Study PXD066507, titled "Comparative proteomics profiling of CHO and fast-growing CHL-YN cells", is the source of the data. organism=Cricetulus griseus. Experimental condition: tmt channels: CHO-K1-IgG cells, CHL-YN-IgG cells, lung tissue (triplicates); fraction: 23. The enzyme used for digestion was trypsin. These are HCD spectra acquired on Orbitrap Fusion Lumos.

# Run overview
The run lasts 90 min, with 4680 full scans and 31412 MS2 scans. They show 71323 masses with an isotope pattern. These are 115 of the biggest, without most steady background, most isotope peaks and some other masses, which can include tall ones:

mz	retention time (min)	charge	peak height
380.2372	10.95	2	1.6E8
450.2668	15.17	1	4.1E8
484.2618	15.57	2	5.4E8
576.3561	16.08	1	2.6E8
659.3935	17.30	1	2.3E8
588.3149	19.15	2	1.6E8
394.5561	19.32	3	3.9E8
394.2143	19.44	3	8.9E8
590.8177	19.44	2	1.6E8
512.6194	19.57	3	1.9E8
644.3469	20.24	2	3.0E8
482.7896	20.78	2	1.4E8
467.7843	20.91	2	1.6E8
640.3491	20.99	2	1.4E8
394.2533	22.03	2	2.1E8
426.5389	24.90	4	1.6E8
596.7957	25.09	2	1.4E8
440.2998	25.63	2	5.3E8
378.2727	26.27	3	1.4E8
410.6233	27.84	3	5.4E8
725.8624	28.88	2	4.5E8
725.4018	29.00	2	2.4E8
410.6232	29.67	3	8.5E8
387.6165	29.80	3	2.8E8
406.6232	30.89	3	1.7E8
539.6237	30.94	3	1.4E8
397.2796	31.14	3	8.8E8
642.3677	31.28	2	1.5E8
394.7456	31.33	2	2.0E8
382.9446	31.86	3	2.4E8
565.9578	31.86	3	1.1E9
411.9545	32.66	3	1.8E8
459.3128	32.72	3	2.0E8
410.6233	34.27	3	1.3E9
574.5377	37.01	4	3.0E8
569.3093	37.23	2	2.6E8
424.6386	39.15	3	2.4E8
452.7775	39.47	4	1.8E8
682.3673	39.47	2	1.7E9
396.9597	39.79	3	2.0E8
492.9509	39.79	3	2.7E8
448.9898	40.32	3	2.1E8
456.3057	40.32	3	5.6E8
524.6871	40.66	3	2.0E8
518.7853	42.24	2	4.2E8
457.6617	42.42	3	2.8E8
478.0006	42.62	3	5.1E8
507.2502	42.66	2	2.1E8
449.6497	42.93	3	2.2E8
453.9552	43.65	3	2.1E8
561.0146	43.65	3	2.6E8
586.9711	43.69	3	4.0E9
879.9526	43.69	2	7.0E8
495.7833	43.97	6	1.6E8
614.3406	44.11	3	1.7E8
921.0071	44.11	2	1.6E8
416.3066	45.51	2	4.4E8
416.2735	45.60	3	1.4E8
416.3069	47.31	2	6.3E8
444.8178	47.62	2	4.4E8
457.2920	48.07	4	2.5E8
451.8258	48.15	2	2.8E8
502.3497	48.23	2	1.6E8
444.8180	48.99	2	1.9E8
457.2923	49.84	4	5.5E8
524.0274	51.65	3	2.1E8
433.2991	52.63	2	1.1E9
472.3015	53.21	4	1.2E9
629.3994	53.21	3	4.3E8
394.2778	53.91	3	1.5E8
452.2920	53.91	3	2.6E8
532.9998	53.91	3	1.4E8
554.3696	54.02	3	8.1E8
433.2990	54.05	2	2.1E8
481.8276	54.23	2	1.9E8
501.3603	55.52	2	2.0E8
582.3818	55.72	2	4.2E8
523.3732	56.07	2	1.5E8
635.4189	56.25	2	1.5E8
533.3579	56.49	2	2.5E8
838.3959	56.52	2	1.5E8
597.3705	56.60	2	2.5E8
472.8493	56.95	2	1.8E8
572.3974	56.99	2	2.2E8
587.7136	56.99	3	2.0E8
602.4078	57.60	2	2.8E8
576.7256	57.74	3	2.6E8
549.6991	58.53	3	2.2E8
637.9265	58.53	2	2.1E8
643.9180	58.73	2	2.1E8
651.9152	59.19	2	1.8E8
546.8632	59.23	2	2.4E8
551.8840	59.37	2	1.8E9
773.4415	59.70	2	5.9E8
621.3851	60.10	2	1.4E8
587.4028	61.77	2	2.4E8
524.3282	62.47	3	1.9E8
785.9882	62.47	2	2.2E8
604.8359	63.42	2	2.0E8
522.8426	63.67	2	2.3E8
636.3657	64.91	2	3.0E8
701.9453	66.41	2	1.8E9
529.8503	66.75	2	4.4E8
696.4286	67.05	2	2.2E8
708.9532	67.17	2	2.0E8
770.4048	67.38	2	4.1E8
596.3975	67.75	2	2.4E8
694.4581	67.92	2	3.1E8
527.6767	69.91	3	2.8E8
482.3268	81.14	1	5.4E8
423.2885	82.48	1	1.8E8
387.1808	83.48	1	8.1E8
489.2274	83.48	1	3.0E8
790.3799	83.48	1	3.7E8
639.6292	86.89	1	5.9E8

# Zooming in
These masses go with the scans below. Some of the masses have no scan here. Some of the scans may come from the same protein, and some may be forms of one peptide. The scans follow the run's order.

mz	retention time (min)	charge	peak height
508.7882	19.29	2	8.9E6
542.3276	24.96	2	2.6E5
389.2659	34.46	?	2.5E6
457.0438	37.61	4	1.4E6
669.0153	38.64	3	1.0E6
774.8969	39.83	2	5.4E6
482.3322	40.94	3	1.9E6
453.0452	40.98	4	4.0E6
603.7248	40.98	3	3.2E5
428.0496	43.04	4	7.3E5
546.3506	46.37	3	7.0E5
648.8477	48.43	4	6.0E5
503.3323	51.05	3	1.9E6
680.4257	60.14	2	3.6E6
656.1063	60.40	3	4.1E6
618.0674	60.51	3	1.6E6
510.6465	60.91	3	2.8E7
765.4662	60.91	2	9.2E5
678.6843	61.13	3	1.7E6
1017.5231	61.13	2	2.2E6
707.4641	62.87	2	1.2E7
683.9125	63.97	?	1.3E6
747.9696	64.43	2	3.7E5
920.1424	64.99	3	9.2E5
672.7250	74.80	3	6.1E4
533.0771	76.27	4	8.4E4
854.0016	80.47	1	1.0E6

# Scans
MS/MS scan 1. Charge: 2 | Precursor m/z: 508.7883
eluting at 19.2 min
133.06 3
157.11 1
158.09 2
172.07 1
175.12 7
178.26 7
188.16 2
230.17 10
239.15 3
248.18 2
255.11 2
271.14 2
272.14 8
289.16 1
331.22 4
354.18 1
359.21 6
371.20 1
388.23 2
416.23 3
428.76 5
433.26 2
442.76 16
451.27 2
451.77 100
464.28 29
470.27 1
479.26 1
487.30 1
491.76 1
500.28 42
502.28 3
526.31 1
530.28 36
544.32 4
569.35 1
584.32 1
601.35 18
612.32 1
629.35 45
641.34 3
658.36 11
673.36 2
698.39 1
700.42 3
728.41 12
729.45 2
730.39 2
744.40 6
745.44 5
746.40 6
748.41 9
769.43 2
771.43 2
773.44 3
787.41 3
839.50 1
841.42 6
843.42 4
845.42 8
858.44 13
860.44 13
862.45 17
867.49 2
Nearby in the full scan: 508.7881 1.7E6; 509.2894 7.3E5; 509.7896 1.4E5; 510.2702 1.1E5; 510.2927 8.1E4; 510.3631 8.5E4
Best match: (tmt)-EGNVVRN, probability 99%
Protein: Receptor-type tyrosine-protein phosphatase alpha (I79_005039, G3H444)
Peak assignments:
133.06 → y1
289.16 → y2
388.23 → y3
487.30 → y4
658.36 → y6
359.21 → b1
416.23 → b2
530.28 → b3
629.35 → b4
728.41 → b5
442.76 → b6 2+
272.14 → y2-NH3
371.20 → y3-NH3
470.27 → y4-NH3
584.32 → y5-NH3
641.34 → y6-NH3
612.32 → b4-NH3
867.49 → b6-NH3
331.22 → a1
502.28 → a3
601.35 → a4
700.42 → a5
500.28 → prec-NH3 2+
172.07 → GN internal
271.14 → GNV internal
230.17 → tag ion

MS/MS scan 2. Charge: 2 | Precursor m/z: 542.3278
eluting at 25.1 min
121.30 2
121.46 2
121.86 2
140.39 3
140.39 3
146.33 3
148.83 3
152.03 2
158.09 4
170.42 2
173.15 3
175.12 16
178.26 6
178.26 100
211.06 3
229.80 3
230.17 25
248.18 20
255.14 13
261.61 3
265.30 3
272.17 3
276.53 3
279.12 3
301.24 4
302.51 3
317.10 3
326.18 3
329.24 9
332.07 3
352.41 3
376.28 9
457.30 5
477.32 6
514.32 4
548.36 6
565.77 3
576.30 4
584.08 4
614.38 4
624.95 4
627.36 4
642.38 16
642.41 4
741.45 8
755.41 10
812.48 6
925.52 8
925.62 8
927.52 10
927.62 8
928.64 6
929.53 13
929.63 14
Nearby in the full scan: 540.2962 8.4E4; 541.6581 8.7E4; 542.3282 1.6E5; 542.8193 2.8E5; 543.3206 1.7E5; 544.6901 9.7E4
Best match: (tmt)-VQGQVAPR, probability 99%
Protein: separase (Espl1, A0A9J7F916)
Peak assignments:
175.12 → y1
272.17 → y2
627.36 → y6
755.41 → y7
329.24 → b1
457.30 → b2
514.32 → b3
642.38 → b4
741.45 → b5
812.48 → b6
158.09 → y1-NH3
255.14 → y2-NH3
326.18 → y3-NH3
301.24 → a1
614.38 → a4
230.17 → tag ion

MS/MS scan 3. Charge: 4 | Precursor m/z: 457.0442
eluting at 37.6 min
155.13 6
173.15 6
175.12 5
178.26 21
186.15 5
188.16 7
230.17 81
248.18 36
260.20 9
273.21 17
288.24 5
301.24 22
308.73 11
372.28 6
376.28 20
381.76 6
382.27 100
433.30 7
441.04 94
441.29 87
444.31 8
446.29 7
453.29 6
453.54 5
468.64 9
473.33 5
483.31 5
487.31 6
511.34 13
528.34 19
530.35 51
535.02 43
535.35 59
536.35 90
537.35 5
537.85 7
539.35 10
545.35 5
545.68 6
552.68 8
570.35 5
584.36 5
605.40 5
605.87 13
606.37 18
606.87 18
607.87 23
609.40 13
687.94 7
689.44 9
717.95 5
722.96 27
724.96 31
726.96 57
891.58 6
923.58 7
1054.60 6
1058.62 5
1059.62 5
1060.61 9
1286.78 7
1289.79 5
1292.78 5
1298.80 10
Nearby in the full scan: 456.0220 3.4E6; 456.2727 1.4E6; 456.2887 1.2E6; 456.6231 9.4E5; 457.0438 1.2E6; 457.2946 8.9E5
Best match: (tmt)-GK(tmt)FM(ox)K(tmt)PGK(tmt), probability 90%
Protein: 60S ribosomal protein L27 (Rpl27, A0A3L7H935)
Peak assignments:
376.28 → y1
433.30 → y2
530.35 → y3
444.31 → y4 2+
687.94 → b6-H2O 2+
441.04 → prec-CH4SO 4+
230.17 → tag ion
441.29 → prec-CH4SO 4+ iso1

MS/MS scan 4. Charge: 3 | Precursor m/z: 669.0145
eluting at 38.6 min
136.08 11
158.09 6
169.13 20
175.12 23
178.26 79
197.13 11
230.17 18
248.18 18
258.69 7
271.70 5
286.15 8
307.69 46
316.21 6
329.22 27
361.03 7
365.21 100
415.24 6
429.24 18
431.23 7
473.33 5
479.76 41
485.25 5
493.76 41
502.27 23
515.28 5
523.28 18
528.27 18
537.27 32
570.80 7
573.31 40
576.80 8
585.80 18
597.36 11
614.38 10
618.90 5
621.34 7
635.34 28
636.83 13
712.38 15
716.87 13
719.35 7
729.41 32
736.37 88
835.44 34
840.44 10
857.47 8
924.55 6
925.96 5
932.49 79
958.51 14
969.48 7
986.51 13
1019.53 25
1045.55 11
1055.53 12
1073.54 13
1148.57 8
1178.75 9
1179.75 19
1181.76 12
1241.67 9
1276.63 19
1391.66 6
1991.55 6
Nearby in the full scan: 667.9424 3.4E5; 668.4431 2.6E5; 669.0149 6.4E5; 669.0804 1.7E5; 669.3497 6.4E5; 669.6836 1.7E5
Best match: (tmt)-RLDDQESPVYAAQQR, probability 99%
Protein: Paired amphipathic helix protein Sin3a (Sin3a, G3H0F0)
Peak assignments:
175.12 → y1
431.23 → y3
502.27 → y4
573.31 → y5
736.37 → y6
835.44 → y7
932.49 → y8
1019.53 → y9
1148.57 → y10
1276.63 → y11
1391.66 → y12
614.38 → b3
307.69 → b3 2+
729.41 → b4
365.21 → b4 2+
857.47 → b5
429.24 → b5 2+
986.51 → b6
493.76 → b6 2+
1073.54 → b7
537.27 → b7 2+
585.80 → b8 2+
635.34 → b9 2+
716.87 → b10 2+
158.09 → y1-NH3
286.15 → y2-NH3
485.25 → y4-NH3
719.35 → y6-NH3
597.36 → b3-NH3
712.38 → b4-NH3
840.44 → b5-NH3
969.48 → b6-NH3
1055.53 → b7-H2O
528.27 → b7-H2O 2+
576.80 → b8-H2O 2+
958.51 → a6
1045.55 → a7
169.13 → PV-CO internal
197.13 → PV internal
136.08 → imm. Y
230.17 → tag ion

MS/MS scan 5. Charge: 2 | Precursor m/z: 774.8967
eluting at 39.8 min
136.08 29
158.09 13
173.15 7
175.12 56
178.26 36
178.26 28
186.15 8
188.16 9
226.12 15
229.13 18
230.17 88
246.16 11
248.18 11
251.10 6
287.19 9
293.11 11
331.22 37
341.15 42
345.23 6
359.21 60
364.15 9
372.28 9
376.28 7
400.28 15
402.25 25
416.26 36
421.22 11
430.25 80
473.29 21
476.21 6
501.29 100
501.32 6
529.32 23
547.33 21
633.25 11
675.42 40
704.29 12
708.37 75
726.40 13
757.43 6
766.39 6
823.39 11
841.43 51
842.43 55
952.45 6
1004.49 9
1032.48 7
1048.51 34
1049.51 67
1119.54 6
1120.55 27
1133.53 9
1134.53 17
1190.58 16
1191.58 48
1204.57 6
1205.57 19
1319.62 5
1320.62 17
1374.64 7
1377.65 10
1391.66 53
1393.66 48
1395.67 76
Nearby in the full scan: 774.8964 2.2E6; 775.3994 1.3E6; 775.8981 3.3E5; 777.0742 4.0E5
Best match: (tmt)-EAAPQDYEAVAR, probability 99%
Protein: separase (Espl1, A0A9J7F916)
Peak assignments:
175.12 → y1
246.16 → y2
345.23 → y3
416.26 → y4
708.37 → y6
823.39 → y7
1048.51 → y9
1119.54 → y10
1190.58 → y11
359.21 → b1
430.25 → b2
501.29 → b3
726.40 → b5
841.43 → b6
1004.49 → b7
1133.53 → b8
1204.57 → b9
158.09 → y1-NH3
229.13 → y2-NH3
331.22 → a1
402.25 → a2
473.29 → a3
226.12 → PQ internal
293.11 → YE internal
341.15 → PQD internal
364.15 → YEA internal
633.25 → PQDYE internal
704.29 → PQDYEA internal
136.08 → imm. Y
230.17 → tag ion
842.43 → b6 iso1

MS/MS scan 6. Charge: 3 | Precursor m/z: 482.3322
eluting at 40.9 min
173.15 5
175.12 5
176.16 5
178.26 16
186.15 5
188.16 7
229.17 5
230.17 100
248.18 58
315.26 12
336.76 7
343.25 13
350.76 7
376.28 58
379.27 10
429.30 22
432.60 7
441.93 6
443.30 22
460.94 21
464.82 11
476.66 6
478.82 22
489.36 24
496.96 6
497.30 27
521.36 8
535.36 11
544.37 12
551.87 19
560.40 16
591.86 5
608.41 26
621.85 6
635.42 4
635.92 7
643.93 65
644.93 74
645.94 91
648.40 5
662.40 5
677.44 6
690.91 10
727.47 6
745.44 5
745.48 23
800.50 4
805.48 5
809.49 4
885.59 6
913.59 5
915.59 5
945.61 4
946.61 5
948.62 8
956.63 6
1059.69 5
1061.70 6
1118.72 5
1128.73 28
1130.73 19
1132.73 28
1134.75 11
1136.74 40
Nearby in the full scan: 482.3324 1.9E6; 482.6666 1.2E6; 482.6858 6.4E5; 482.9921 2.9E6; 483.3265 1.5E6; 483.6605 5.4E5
Best match: (tmt)-LK(tmt)GQALK(tmt), probability 99%
Protein: Uncharacterized protein LOC100750952 isoform X2 (LOC100750952, A0A9J7GLT4)
Peak assignments:
376.28 → y1
489.36 → y2
560.40 → y3
745.48 → y5
551.87 → y6 2+
343.25 → b1
350.76 → b2 2+
379.27 → b3 2+
885.59 → b4
443.30 → b4 2+
956.63 → b5
478.82 → b5 2+
535.36 → b6 2+
315.26 → a1
476.66 → prec-NH3 3+
230.17 → tag ion

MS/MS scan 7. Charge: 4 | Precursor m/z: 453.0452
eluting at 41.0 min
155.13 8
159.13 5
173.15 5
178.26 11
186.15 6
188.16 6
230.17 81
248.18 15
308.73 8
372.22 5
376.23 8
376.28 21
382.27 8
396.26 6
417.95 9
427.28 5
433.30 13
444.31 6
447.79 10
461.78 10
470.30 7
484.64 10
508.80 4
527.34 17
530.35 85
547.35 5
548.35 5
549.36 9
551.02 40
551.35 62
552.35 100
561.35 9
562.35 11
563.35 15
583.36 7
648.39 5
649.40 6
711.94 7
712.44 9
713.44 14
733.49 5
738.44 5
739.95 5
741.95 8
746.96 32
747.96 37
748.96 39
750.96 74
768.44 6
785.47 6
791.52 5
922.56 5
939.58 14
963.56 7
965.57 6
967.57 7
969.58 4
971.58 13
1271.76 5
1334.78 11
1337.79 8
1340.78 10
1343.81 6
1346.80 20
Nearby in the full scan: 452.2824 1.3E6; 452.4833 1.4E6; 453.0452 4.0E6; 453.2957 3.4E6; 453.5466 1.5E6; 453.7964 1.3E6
Relative to scan 3, the neutral mass is about 16.00 Da lighter. The peaks in common include scan 3's y1, y2, y3 and y4 2+.
Best match: (tmt)-GK(tmt)FMK(tmt)PGK(tmt), probability 99%
Protein: 60S ribosomal protein L27 (Rpl27, A0A3L7H935)
Peak assignments:
376.28 → y1
433.30 → y2
530.35 → y3
444.31 → y4 2+
583.36 → y6 2+
791.52 → b3
396.26 → b3 2+
922.56 → b4
461.78 → b4 2+
427.28 → b5 3+
230.17 → tag ion

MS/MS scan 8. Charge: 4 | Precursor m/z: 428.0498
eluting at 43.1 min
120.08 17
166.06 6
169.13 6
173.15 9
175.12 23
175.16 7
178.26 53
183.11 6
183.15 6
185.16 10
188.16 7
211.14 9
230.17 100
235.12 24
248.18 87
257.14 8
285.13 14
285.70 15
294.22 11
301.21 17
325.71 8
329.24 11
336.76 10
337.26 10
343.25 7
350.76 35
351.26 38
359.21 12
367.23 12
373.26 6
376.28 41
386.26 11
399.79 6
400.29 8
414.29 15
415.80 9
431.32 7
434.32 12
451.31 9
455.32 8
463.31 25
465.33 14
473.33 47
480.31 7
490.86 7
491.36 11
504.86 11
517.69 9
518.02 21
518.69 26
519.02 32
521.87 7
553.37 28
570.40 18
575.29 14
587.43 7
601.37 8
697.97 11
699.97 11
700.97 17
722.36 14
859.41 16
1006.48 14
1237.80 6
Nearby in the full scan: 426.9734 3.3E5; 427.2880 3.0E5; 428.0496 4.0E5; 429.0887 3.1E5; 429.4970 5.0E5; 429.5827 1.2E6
Best match: no peptide assigned

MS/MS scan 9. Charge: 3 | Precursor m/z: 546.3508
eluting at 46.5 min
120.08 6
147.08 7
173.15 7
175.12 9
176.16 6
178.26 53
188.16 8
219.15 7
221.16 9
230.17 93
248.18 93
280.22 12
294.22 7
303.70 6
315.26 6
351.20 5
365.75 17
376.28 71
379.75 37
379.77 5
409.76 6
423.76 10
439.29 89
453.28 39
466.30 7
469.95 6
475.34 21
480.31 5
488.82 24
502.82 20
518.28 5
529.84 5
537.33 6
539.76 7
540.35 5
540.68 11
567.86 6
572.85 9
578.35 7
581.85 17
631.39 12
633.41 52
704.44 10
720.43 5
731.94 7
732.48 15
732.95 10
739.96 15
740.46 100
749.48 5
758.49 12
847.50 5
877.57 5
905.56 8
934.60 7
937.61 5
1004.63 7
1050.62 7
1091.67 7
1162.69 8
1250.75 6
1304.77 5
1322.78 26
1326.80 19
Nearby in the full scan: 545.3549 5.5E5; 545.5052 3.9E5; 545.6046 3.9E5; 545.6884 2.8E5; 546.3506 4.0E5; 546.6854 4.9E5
Best match: (tmt)-K(tmt)GNFVSAVK(tmt), probability 99%
Protein: Pro-cathepsin H (H671_4g12293, A0A061I4G4)
Peak assignments:
376.28 → y1
475.34 → y2
633.41 → y4
732.48 → y5
1050.62 → y8
294.22 → b1 2+
758.49 → b3
379.75 → b3 2+
905.56 → b4
453.28 → b4 2+
1004.63 → b5
502.82 → b5 2+
1091.67 → b6
1162.69 → b7
581.85 → b7 2+
631.39 → b8 2+
537.33 → b6-H2O 2+
572.85 → b7-H2O 2+
877.57 → a4
540.35 → prec-H2O 3+
540.68 → prec-NH3 3+
120.08 → imm. F
230.17 → tag ion

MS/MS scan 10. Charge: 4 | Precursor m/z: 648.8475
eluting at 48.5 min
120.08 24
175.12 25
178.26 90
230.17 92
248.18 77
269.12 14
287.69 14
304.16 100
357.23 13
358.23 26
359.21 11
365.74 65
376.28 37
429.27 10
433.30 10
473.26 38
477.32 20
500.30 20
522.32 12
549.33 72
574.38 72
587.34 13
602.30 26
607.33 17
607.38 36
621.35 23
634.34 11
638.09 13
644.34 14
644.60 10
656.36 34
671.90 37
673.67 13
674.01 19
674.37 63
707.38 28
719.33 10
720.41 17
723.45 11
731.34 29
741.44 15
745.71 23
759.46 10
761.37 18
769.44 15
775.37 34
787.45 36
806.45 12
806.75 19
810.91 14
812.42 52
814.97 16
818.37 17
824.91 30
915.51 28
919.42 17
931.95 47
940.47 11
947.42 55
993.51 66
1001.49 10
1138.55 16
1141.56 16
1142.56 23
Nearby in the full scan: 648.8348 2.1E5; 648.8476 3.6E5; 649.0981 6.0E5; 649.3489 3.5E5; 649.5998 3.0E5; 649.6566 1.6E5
Best match: (tmt)-QDEESEFREGIVVDRPTK(tmt), probability 99%
Protein: 28S rRNA (uridine-N(3))-methyltransferase (LOC100770213, A0A8C2MVW1)
Peak assignments:
376.28 → y1
477.32 → y2
574.38 → y3
287.69 → y3 2+
365.74 → y4 2+
522.32 → y7 2+
607.38 → y9 2+
671.90 → y10 2+
500.30 → y11 3+
549.33 → y12 3+
621.35 → y14 3+
707.38 → y16 3+
745.71 → y17 3+
358.23 → b1
473.26 → b2
602.30 → b3
731.34 → b4
818.37 → b5
947.42 → b6
775.37 → b11 2+
824.91 → b12 2+
931.95 → b14 2+
673.67 → b15 3+
357.23 → y4-NH3 2+
741.44 → y11-NH3 2+
814.97 → y12-NH3 2+
1001.49 → b15-NH3 2+
919.42 → a6
644.34 → prec-H2O 4+
644.60 → prec-NH3 4+
120.08 → imm. F
230.17 → tag ion
674.01 → b15 3+ iso1

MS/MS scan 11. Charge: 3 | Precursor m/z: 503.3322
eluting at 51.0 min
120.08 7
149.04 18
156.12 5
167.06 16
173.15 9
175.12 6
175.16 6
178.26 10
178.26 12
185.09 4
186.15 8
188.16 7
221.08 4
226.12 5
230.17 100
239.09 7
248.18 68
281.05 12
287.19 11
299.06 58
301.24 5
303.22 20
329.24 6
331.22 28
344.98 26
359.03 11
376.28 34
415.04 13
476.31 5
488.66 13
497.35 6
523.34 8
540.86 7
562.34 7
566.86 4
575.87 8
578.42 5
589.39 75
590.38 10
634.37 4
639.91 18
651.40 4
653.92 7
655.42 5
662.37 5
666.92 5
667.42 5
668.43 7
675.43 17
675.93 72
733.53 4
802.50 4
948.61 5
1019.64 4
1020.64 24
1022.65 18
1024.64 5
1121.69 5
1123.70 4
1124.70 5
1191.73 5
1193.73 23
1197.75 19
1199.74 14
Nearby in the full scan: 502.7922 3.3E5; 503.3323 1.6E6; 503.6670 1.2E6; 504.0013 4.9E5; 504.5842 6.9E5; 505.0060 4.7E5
Best match: (tmt)-TPSFLK(tmt)K(tmt), probability 99%
Protein: Adducin 3 (LOC100754769, A0A8C2M9D6)
Peak assignments:
376.28 → y1
733.53 → y2
497.35 → y4 2+
540.86 → y5 2+
589.39 → y6 2+
331.22 → b1
662.37 → b4
566.86 → b6 2+
303.22 → a1
634.37 → a4
120.08 → imm. F
230.17 → tag ion

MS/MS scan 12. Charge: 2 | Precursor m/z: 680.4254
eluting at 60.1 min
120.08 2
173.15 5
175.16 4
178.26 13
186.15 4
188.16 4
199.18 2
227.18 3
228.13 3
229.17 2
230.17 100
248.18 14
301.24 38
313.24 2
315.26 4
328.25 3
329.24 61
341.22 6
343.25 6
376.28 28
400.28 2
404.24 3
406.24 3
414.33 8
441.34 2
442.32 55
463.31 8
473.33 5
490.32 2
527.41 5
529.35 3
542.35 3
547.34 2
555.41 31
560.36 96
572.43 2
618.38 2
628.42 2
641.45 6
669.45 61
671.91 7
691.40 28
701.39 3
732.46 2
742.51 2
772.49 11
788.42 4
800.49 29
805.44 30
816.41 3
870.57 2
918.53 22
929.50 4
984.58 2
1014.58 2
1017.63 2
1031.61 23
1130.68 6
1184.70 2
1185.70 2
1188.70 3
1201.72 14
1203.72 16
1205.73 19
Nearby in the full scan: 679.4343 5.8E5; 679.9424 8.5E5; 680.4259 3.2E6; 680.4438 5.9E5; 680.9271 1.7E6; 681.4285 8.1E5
Best match: (tmt)-VLLNMPSK(tmt), probability 99%
Protein: Uncharacterized protein LOC100750952 isoform X2 (LOC100750952, A0A9J7GLT4)
Peak assignments:
376.28 → y1
463.31 → y2
560.36 → y3
691.40 → y4
805.44 → y5
918.53 → y6
1031.61 → y7
329.24 → b1
442.32 → b2
555.41 → b3
669.45 → b4
800.49 → b5
984.58 → b7
542.35 → y3-H2O
788.42 → y5-NH3
1014.58 → y7-NH3
301.24 → a1
414.33 → a2
527.41 → a3
641.45 → a4
772.49 → a5
671.91 → prec-NH3 2+
199.18 → LL-CO internal
227.18 → LL internal
228.13 → LN internal
341.22 → LLN internal
230.17 → tag ion

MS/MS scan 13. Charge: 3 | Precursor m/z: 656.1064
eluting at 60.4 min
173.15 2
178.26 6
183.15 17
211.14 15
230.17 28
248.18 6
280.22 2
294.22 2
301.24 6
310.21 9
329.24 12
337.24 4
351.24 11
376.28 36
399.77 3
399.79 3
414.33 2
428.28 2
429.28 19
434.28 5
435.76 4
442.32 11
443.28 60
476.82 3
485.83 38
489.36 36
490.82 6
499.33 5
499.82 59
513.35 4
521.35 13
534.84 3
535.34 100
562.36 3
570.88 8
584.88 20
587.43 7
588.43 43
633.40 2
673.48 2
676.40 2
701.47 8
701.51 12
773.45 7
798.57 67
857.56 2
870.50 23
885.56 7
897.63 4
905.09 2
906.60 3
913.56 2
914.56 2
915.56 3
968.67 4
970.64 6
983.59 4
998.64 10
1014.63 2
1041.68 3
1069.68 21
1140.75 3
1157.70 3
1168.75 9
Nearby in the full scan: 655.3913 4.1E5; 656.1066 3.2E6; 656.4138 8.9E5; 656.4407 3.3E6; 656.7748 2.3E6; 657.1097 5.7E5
Best match: (tmt)-K(tmt)NPSIAVPIVLK(tmt), probability 99%
Protein: Paired amphipathic helix protein Sin3a (Sin3a, G3H0F0)
Peak assignments:
376.28 → y1
489.36 → y2
588.43 → y3
701.51 → y4
798.57 → y5
399.79 → y5 2+
897.63 → y6
968.67 → y7
587.43 → b1
294.22 → b1 2+
701.47 → b2
351.24 → b2 2+
399.77 → b3 2+
885.56 → b4
443.28 → b4 2+
998.64 → b5
499.82 → b5 2+
1069.68 → b6
535.34 → b6 2+
1168.75 → b7
584.88 → b7 2+
633.40 → b8 2+
434.28 → b4-H2O 2+
490.82 → b5-H2O 2+
673.48 → a2
857.56 → a4
970.64 → a5
1041.68 → a6
1140.75 → a7
183.15 → PI-CO internal
211.14 → PI internal
310.21 → VPI internal
230.17 → tag ion
Probably co-isolated: (tmt)-VLPPNWK(tmt) [z=2] - b2 442.32, y2 562.36, y3 676.40, y4 773.45, y5 870.50, y6 983.59

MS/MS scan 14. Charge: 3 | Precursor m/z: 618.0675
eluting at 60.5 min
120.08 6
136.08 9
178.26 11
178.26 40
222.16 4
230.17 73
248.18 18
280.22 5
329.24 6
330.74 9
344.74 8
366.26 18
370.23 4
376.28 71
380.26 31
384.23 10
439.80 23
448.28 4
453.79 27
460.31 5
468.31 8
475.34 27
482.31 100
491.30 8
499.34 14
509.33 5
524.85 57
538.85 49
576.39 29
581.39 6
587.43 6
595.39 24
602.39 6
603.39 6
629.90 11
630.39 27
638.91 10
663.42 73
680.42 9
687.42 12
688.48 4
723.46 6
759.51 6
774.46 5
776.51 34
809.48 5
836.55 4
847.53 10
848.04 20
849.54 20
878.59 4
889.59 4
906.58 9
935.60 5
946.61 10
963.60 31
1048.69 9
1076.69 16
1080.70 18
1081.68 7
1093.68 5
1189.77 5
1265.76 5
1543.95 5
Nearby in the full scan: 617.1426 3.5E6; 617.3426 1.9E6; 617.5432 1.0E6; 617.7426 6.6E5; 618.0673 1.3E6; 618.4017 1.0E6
Best match: (tmt)-K(tmt)TAFGIISTVK(tmt), probability 99%
Protein: Ribonuclease P protein subunit p30 (Rpp30, G3H3V1)
Peak assignments:
376.28 → y1
475.34 → y2
576.39 → y3
663.42 → y4
776.51 → y5
889.59 → y6
946.61 → y7
1093.68 → y8
1265.76 → y10
587.43 → b1
688.48 → b2
344.74 → b2 2+
759.51 → b3
380.26 → b3 2+
906.58 → b4
453.79 → b4 2+
963.60 → b5
482.31 → b5 2+
1076.69 → b6
538.85 → b6 2+
1189.77 → b7
595.39 → b7 2+
638.91 → b8 2+
629.90 → b8-H2O 2+
630.39 → b8-NH3 2+
680.42 → b9-H2O 2+
878.59 → a4
1048.69 → a6
120.08 → imm. F
230.17 → tag ion

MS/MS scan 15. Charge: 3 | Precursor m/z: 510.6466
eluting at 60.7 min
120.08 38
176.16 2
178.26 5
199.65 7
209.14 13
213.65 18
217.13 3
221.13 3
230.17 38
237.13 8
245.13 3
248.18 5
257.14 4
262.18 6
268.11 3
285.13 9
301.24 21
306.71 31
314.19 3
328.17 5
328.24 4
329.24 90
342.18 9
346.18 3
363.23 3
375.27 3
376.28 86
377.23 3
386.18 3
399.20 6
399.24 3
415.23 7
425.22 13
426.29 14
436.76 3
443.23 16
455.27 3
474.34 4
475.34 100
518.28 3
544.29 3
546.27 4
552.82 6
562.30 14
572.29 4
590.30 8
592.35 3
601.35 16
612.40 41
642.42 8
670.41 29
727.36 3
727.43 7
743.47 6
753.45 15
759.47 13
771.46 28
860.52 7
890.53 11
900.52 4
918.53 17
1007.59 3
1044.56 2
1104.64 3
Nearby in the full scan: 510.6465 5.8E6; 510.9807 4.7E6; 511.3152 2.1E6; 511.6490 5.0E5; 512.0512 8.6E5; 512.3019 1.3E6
Best match: (tmt)-VPPFTFHVK(tmt), probability 99%
Protein: Caveolae associated 1 (Cavin1, G3HLX0)
Peak assignments:
376.28 → y1
475.34 → y2
612.40 → y3
306.71 → y3 2+
759.47 → y4
860.52 → y5
1007.59 → y6
1104.64 → y7
552.82 → y7 2+
601.35 → y8 2+
329.24 → b1
426.29 → b2
670.41 → b4
771.46 → b5
918.53 → b6
592.35 → y8-H2O 2+
753.45 → b5-H2O
900.52 → b6-H2O
301.24 → a1
642.42 → a4
743.47 → a5
890.53 → a6
209.14 → HV-CO internal
217.13 → PF-CO internal
237.13 → HV internal
245.13 → PF internal
257.14 → FH-CO internal
285.13 → FH internal
328.17 → PFT-H2O internal
342.18 → PPF internal
346.18 → PFT internal
386.18 → TFH internal
443.23 → PPFT internal
590.30 → PPFTF internal
727.36 → PPFTFH internal
120.08 → imm. F
230.17 → tag ion

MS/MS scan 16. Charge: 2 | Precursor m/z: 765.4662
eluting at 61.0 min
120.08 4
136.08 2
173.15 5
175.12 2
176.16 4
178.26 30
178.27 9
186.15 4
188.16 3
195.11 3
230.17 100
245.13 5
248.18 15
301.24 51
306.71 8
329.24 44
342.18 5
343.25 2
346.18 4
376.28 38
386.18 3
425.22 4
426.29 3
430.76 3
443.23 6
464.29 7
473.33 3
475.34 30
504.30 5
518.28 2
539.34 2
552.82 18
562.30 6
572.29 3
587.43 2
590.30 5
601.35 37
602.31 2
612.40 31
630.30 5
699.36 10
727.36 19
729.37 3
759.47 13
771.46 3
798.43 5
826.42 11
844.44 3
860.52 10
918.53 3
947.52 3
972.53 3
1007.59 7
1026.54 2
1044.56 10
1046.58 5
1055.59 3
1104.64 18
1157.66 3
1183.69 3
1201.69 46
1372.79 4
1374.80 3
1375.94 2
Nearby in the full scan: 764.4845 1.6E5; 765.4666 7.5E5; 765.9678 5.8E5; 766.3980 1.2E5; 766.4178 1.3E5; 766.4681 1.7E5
The same neutral mass as scan 15, at another charge and at about the same time. Shared peaks include scan 15's y2, y3, y4, y5, y6, y7, y7 2+ and y8 2+.
Best match: (tmt)-VPPFTFHVK(tmt), probability 99%
Protein: Caveolae associated 1 (Cavin1, G3HLX0)
Peak assignments:
376.28 → y1
475.34 → y2
612.40 → y3
759.47 → y4
860.52 → y5
430.76 → y5 2+
1007.59 → y6
504.30 → y6 2+
1104.64 → y7
552.82 → y7 2+
1201.69 → y8
601.35 → y8 2+
329.24 → b1
426.29 → b2
771.46 → b5
918.53 → b6
1055.59 → b7
1183.69 → y8-H2O
301.24 → a1
195.11 → PP internal
245.13 → PF internal
342.18 → PPF internal
346.18 → PFT internal
386.18 → TFH internal
443.23 → PPFT internal
590.30 → PPFTF internal
630.30 → PFTFH internal
727.36 → PPFTFH internal
729.37 → PFTFHV internal
120.08 → imm. F
230.17 → tag ion

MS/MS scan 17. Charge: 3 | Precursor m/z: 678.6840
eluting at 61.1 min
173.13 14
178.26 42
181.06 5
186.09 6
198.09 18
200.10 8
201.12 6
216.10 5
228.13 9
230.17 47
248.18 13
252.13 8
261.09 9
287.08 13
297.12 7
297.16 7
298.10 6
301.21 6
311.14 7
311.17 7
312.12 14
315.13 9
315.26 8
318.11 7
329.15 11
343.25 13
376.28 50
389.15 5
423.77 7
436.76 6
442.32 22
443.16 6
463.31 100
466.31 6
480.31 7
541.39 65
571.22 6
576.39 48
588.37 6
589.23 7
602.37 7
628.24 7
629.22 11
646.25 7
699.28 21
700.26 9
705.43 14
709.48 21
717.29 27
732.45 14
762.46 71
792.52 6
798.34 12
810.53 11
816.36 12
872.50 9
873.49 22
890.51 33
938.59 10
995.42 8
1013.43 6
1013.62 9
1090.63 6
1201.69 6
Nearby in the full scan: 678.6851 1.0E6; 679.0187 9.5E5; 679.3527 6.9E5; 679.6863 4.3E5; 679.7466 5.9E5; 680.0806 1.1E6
Best match: QAEMEGAVQSIQGELSK(tmt), probability 99%
Protein: Caveolae associated 1 (Cavin1, G3HLX0)
Peak assignments:
376.28 → y1
463.31 → y2
576.39 → y3
705.43 → y4
762.46 → y5
890.51 → y6
1090.63 → y8
200.10 → b2
329.15 → b3
589.23 → b5
646.25 → b6
717.29 → b7
816.36 → b8
872.50 → y6-H2O
873.49 → y6-NH3
436.76 → y6-H2O 2+
311.14 → b3-H2O
312.12 → b3-NH3
443.16 → b4-NH3
571.22 → b5-H2O
628.24 → b6-H2O
629.22 → b6-NH3
699.28 → b7-H2O
700.26 → b7-NH3
798.34 → b8-H2O
1013.43 → b10-H2O
173.13 → SI-CO internal
186.09 → QG internal
198.09 → QS-H2O internal
201.12 → SI internal
216.10 → QS internal
228.13 → VQ internal
261.09 → EM internal
297.12 → QGE-H2O internal
315.13 → QGE internal
318.11 → MEG internal
389.15 → MEGA internal
230.17 → tag ion

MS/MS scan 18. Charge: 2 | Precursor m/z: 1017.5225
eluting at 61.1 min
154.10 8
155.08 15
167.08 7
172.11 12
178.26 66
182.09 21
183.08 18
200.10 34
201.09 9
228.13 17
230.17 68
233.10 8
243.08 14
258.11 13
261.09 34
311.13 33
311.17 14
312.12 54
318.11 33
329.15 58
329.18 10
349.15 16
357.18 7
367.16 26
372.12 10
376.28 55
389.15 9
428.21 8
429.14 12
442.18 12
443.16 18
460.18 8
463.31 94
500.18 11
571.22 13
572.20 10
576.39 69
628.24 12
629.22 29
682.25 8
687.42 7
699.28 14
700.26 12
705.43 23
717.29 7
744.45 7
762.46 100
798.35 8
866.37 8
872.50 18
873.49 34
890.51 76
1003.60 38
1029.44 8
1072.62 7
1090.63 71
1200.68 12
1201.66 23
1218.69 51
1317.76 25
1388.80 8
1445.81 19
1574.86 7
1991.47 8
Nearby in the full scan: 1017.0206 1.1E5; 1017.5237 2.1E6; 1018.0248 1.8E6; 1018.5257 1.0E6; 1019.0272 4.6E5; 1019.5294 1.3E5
The same neutral mass as scan 17, at another charge and at about the same time. Recurring here: scan 17's b7, y1, y2, y3, y4, y5, y6 and y8.
Best match: QAEMEGAVQSIQGELSK(tmt), probability 99%
Protein: Caveolae associated 1 (Cavin1, G3HLX0)
Peak assignments:
376.28 → y1
463.31 → y2
576.39 → y3
705.43 → y4
762.46 → y5
890.51 → y6
1003.60 → y7
1090.63 → y8
1218.69 → y9
1317.76 → y10
1388.80 → y11
1445.81 → y12
1574.86 → y13
200.10 → b2
329.15 → b3
460.18 → b4
717.29 → b7
687.42 → y4-H2O
744.45 → y5-H2O
872.50 → y6-H2O
873.49 → y6-NH3
1072.62 → y8-H2O
1200.68 → y9-H2O
1201.66 → y9-NH3
182.09 → b2-H2O
183.08 → b2-NH3
311.13 → b3-H2O
312.12 → b3-NH3
442.18 → b4-H2O
443.16 → b4-NH3
571.22 → b5-H2O
572.20 → b5-NH3
628.24 → b6-H2O
629.22 → b6-NH3
699.28 → b7-H2O
700.26 → b7-NH3
798.35 → b8-H2O
172.11 → a2
201.09 → AE internal
228.13 → VQ internal
233.10 → EM-CO internal
243.08 → EM-H2O internal
258.11 → EGA internal
261.09 → EM internal
311.17 → QSI-H2O internal
318.11 → MEG internal
329.18 → QSI internal
357.18 → EGAV internal
389.15 → MEGA internal
428.21 → IQGE internal
230.17 → tag ion

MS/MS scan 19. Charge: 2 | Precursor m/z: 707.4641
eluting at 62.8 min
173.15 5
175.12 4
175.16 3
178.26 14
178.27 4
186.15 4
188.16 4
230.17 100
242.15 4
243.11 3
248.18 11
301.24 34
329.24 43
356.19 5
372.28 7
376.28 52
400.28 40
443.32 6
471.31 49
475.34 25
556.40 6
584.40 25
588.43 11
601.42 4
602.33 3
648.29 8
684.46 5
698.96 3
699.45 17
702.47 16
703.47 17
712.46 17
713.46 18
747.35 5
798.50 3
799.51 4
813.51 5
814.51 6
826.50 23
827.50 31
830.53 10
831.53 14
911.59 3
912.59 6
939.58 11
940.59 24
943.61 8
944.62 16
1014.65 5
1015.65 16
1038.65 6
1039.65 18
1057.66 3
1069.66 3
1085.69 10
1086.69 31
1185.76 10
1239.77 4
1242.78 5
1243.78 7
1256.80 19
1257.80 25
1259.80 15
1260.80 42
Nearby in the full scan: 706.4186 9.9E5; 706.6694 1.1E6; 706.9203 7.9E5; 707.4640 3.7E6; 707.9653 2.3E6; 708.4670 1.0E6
Best match: (tmt)-VAALQNLVK(tmt), probability 99%
Protein: Importin subunit beta-1 (H671_7g18578, A0A061HXH9)
Peak assignments:
376.28 → y1
475.34 → y2
588.43 → y3
702.47 → y4
830.53 → y5
943.61 → y6
1014.65 → y7
1085.69 → y8
329.24 → b1
400.28 → b2
471.31 → b3
584.40 → b4
712.46 → b5
826.50 → b6
939.58 → b7
1038.65 → b8
684.46 → y4-H2O
813.51 → y5-NH3
301.24 → a1
372.28 → a2
443.32 → a3
556.40 → a4
798.50 → a6
911.59 → a7
242.15 → LQ internal
243.11 → QN internal
356.19 → LQN internal
230.17 → tag ion

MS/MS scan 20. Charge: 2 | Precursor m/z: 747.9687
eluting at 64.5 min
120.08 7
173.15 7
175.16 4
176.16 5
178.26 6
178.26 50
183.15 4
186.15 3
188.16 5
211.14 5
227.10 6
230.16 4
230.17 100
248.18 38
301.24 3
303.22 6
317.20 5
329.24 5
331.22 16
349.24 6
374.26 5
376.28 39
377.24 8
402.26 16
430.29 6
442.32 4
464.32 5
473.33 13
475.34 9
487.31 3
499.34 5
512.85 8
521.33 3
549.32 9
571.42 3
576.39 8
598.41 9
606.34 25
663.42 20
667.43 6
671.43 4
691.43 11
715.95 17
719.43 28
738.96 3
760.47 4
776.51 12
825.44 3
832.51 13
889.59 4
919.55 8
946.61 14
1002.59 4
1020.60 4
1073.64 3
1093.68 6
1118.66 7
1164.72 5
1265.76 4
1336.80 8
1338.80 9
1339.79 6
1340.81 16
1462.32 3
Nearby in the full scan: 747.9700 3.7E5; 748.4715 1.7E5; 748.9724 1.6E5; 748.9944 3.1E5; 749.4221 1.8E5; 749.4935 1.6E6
Against scan 14, this peptide measures about 357.26 Da lighter. The peaks in common include scan 14's y1, y2, y3, y4, y5, y6, y7 and y8. Shifted by that mass: scan 14's b2 to 331.22 (b1 here), b3 to 402.26 (b2 here), b4 to 549.32 (b3 here), b5 to 606.34 (b4 here), b6 to 719.43 (b5 here).
Best match: (tmt)-TAFGIISTVK(tmt), probability 99%
Protein: Ribonuclease P protein subunit p30 (Rpp30, G3H3V1)
Peak assignments:
376.28 → y1
475.34 → y2
576.39 → y3
663.42 → y4
776.51 → y5
889.59 → y6
946.61 → y7
1093.68 → y8
1164.72 → y9
331.22 → b1
402.26 → b2
549.32 → b3
606.34 → b4
719.43 → b5
832.51 → b6
919.55 → b7
1020.60 → b8
1002.59 → b8-H2O
303.22 → a1
374.26 → a2
521.33 → a3
691.43 → a5
738.96 → prec-H2O 2+
120.08 → imm. F
230.17 → tag ion

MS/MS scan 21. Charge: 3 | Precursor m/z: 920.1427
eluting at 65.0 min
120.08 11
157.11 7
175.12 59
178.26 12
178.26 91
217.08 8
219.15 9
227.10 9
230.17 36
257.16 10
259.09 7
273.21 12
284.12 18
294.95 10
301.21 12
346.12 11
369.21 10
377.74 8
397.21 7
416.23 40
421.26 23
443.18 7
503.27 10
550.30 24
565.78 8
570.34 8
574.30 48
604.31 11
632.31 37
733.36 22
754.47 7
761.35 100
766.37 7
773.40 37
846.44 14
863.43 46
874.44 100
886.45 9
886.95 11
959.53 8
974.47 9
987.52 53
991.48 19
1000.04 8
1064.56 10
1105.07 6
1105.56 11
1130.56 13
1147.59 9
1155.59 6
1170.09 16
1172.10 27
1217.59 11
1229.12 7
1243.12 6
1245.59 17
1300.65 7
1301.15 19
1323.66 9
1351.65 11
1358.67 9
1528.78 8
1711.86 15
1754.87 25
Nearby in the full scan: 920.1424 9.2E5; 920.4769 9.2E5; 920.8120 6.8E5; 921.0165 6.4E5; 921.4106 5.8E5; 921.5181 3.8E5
Best match: (tmt)-ADSEELLPEGLIDRQPSEEFVR, probability 99%
Protein: Disintegrin and metalloproteinase domain-containing protein 17 (Adam17, Q6W3F8)
Peak assignments:
175.12 → y1
421.26 → y3
550.30 → y4
766.37 → y6
863.43 → y7
991.48 → y8
1147.59 → y9
574.30 → y9 2+
773.40 → y13 2+
886.45 → y15 2+
1172.10 → y20 2+
301.21 → b1
416.23 → b2
503.27 → b3
632.31 → b4
761.35 → b5
874.44 → b6
987.52 → b7
1105.07 → b18 2+
1243.12 → b20 2+
157.11 → y1-H2O
257.16 → y2-NH3
1130.56 → y9-NH3
565.78 → y9-NH3 2+
1245.59 → y10-NH3
1358.67 → y11-NH3
1528.78 → y13-NH3
1754.87 → y15-NH3
273.21 → a1
604.31 → a4
733.36 → a5
846.44 → a6
959.53 → a7
217.08 → SE internal
227.10 → PE internal
259.09 → EE internal
284.12 → PEG internal
346.12 → SEE internal
397.21 → LPEG internal
443.18 → PSEE internal
120.08 → imm. F
230.17 → tag ion
886.95 → y15 2+ iso1
1105.56 → b18 2+ iso1

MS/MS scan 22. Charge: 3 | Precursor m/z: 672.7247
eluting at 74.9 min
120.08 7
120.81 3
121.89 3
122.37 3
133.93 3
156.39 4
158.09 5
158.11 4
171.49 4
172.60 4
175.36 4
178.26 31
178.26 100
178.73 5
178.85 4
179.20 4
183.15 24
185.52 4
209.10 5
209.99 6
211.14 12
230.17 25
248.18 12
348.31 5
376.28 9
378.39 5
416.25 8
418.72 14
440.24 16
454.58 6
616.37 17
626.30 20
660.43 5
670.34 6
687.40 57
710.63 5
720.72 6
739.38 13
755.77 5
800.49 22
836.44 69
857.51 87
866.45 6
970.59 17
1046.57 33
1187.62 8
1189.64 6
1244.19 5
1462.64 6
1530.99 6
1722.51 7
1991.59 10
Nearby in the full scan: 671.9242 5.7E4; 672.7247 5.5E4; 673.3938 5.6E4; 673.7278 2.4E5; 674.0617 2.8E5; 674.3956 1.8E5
Best match: (tmt)-WSLALGLPLPLGEHAGR, probability 99%
Protein: Enhancer of mRNA-decapping protein 3 (Edc3, G3HEH3)
Peak assignments:
440.24 → y4
626.30 → y6
739.38 → y7
836.44 → y8
418.72 → y8 2+
1046.57 → y10
416.25 → b1
616.37 → b3
687.40 → b4
800.49 → b5
857.51 → b6
970.59 → b7
158.09 → y1-NH3
183.15 → LP-CO internal
209.10 → HA internal
211.14 → LP internal
230.17 → tag ion

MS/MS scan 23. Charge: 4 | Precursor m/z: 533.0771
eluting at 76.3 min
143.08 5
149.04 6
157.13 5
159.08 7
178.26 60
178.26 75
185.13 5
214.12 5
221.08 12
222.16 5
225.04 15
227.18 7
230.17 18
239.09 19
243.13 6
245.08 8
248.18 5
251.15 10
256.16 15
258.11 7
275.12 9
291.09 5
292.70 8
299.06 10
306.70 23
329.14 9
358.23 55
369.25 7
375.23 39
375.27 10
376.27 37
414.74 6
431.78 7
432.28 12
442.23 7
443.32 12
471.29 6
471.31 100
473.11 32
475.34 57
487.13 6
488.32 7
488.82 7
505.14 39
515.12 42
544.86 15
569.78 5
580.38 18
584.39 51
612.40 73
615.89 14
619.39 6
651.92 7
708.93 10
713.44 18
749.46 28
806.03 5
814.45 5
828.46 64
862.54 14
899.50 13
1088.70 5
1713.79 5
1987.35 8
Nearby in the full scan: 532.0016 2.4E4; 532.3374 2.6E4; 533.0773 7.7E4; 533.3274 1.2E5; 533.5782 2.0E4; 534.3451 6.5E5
Best match: (tmt)-QILEDAAALIIHHVK(tmt), probability 99%
Protein: Paired amphipathic helix protein Sin3a (Sin3a, G3H0F0)
Peak assignments:
376.27 → y1
475.34 → y2
612.40 → y3
306.70 → y3 2+
749.46 → y4
375.23 → y4 2+
862.54 → y5
431.78 → y5 2+
488.32 → y6 2+
1088.70 → y7
544.86 → y7 2+
580.38 → y8 2+
615.89 → y9 2+
708.93 → y11 2+
358.23 → b1
471.31 → b2
584.39 → b3
713.44 → b4
828.46 → b5
899.50 → b6
443.32 → a2
143.08 → AA internal
157.13 → AL-CO internal
185.13 → AL internal
214.12 → AAA internal
227.18 → IL internal
243.13 → LE internal
245.08 → ED internal
251.15 → IH internal
256.16 → AAL internal
258.11 → DAA internal
275.12 → HH internal
329.14 → DAAA internal
369.25 → AALI internal
230.17 → tag ion
488.82 → y6 2+ iso1

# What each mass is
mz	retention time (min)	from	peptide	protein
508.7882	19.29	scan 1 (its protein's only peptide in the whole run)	(tmt)-EGNVVRN	Receptor-type tyrosine-protein phosphatase alpha (G3H444) (rests on one peptide)
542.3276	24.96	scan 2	(tmt)-VQGQVAPR	Espl1
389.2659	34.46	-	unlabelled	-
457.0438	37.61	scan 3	(tmt)-GK(tmt)FM(ox)K(tmt)PGK(tmt)	Rpl27
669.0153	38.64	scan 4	(tmt)-RLDDQESPVYAAQQR	Sin3a
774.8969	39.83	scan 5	(tmt)-EAAPQDYEAVAR	Espl1
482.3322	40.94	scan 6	(tmt)-LK(tmt)GQALK(tmt)	Uncharacterized protein LOC100750952 isoform X2 (A0A9J7GLT4)
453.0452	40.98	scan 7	(tmt)-GK(tmt)FMK(tmt)PGK(tmt)	Rpl27
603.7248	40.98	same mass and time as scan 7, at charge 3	(tmt)-GK(tmt)FMK(tmt)PGK(tmt)	Rpl27
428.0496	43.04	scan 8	unlabelled	-
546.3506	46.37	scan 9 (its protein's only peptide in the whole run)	(tmt)-K(tmt)GNFVSAVK(tmt)	Pro-cathepsin H (A0A061I4G4) (rests on one peptide)
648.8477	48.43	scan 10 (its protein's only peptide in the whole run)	(tmt)-QDEESEFREGIVVDRPTK(tmt)	28S rRNA (uridine-N(3))-methyltransferase (A0A8C2MVW1) (rests on one peptide)
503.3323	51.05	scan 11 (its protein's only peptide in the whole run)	(tmt)-TPSFLK(tmt)K(tmt)	Adducin 3 (A0A8C2M9D6) (rests on one peptide)
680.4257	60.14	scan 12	(tmt)-VLLNMPSK(tmt)	Uncharacterized protein LOC100750952 isoform X2 (A0A9J7GLT4)
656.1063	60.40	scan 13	(tmt)-K(tmt)NPSIAVPIVLK(tmt)	Sin3a
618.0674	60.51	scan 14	(tmt)-K(tmt)TAFGIISTVK(tmt)	Rpp30
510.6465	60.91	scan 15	(tmt)-VPPFTFHVK(tmt)	Cavin1
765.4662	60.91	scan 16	(tmt)-VPPFTFHVK(tmt)	Cavin1
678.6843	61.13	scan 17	QAEMEGAVQSIQGELSK(tmt)	Cavin1
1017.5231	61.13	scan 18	QAEMEGAVQSIQGELSK(tmt)	Cavin1
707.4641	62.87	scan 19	(tmt)-VAALQNLVK(tmt)	Importin subunit beta-1 (A0A061HXH9)
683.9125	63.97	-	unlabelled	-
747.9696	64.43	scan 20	(tmt)-TAFGIISTVK(tmt)	Rpp30
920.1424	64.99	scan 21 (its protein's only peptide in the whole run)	(tmt)-ADSEELLPEGLIDRQPSEEFVR	Adam17 (rests on one peptide)
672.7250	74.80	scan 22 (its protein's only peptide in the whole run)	(tmt)-WSLALGLPLPLGEHAGR	Edc3 (rests on one peptide)
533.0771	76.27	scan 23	(tmt)-QILEDAAALIIHHVK(tmt)	Sin3a
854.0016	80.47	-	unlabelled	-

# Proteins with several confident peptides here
- Scans 2 and 5: 2 peptides of separase (Espl1, A0A9J7F916). These scans cover residues 134-145 and 1886-1893 of its 2128 residues.
- Scans 4, 13 and 23: 3 peptides of Paired amphipathic helix protein Sin3a (Sin3a, G3H0F0). These scans cover residues 4-18, 687-698 and 786-800 of its 1274 residues.
- Scans 6 and 12: 2 peptides of Uncharacterized protein LOC100750952 isoform X2 (LOC100750952, A0A9J7GLT4). These scans cover residues 5-12 and 71-77 of its 112 residues.
- Scans 14 and 20: 2 peptides of Ribonuclease P protein subunit p30 (Rpp30, G3H3V1). These scans cover residues 236-246 of its 268 residues.
- Scans 15, 16, 17 and 18: 2 peptides of Caveolae associated 1 (Cavin1, G3HLX0). These scans cover residues 81-97 and 319-327 of its 391 residues.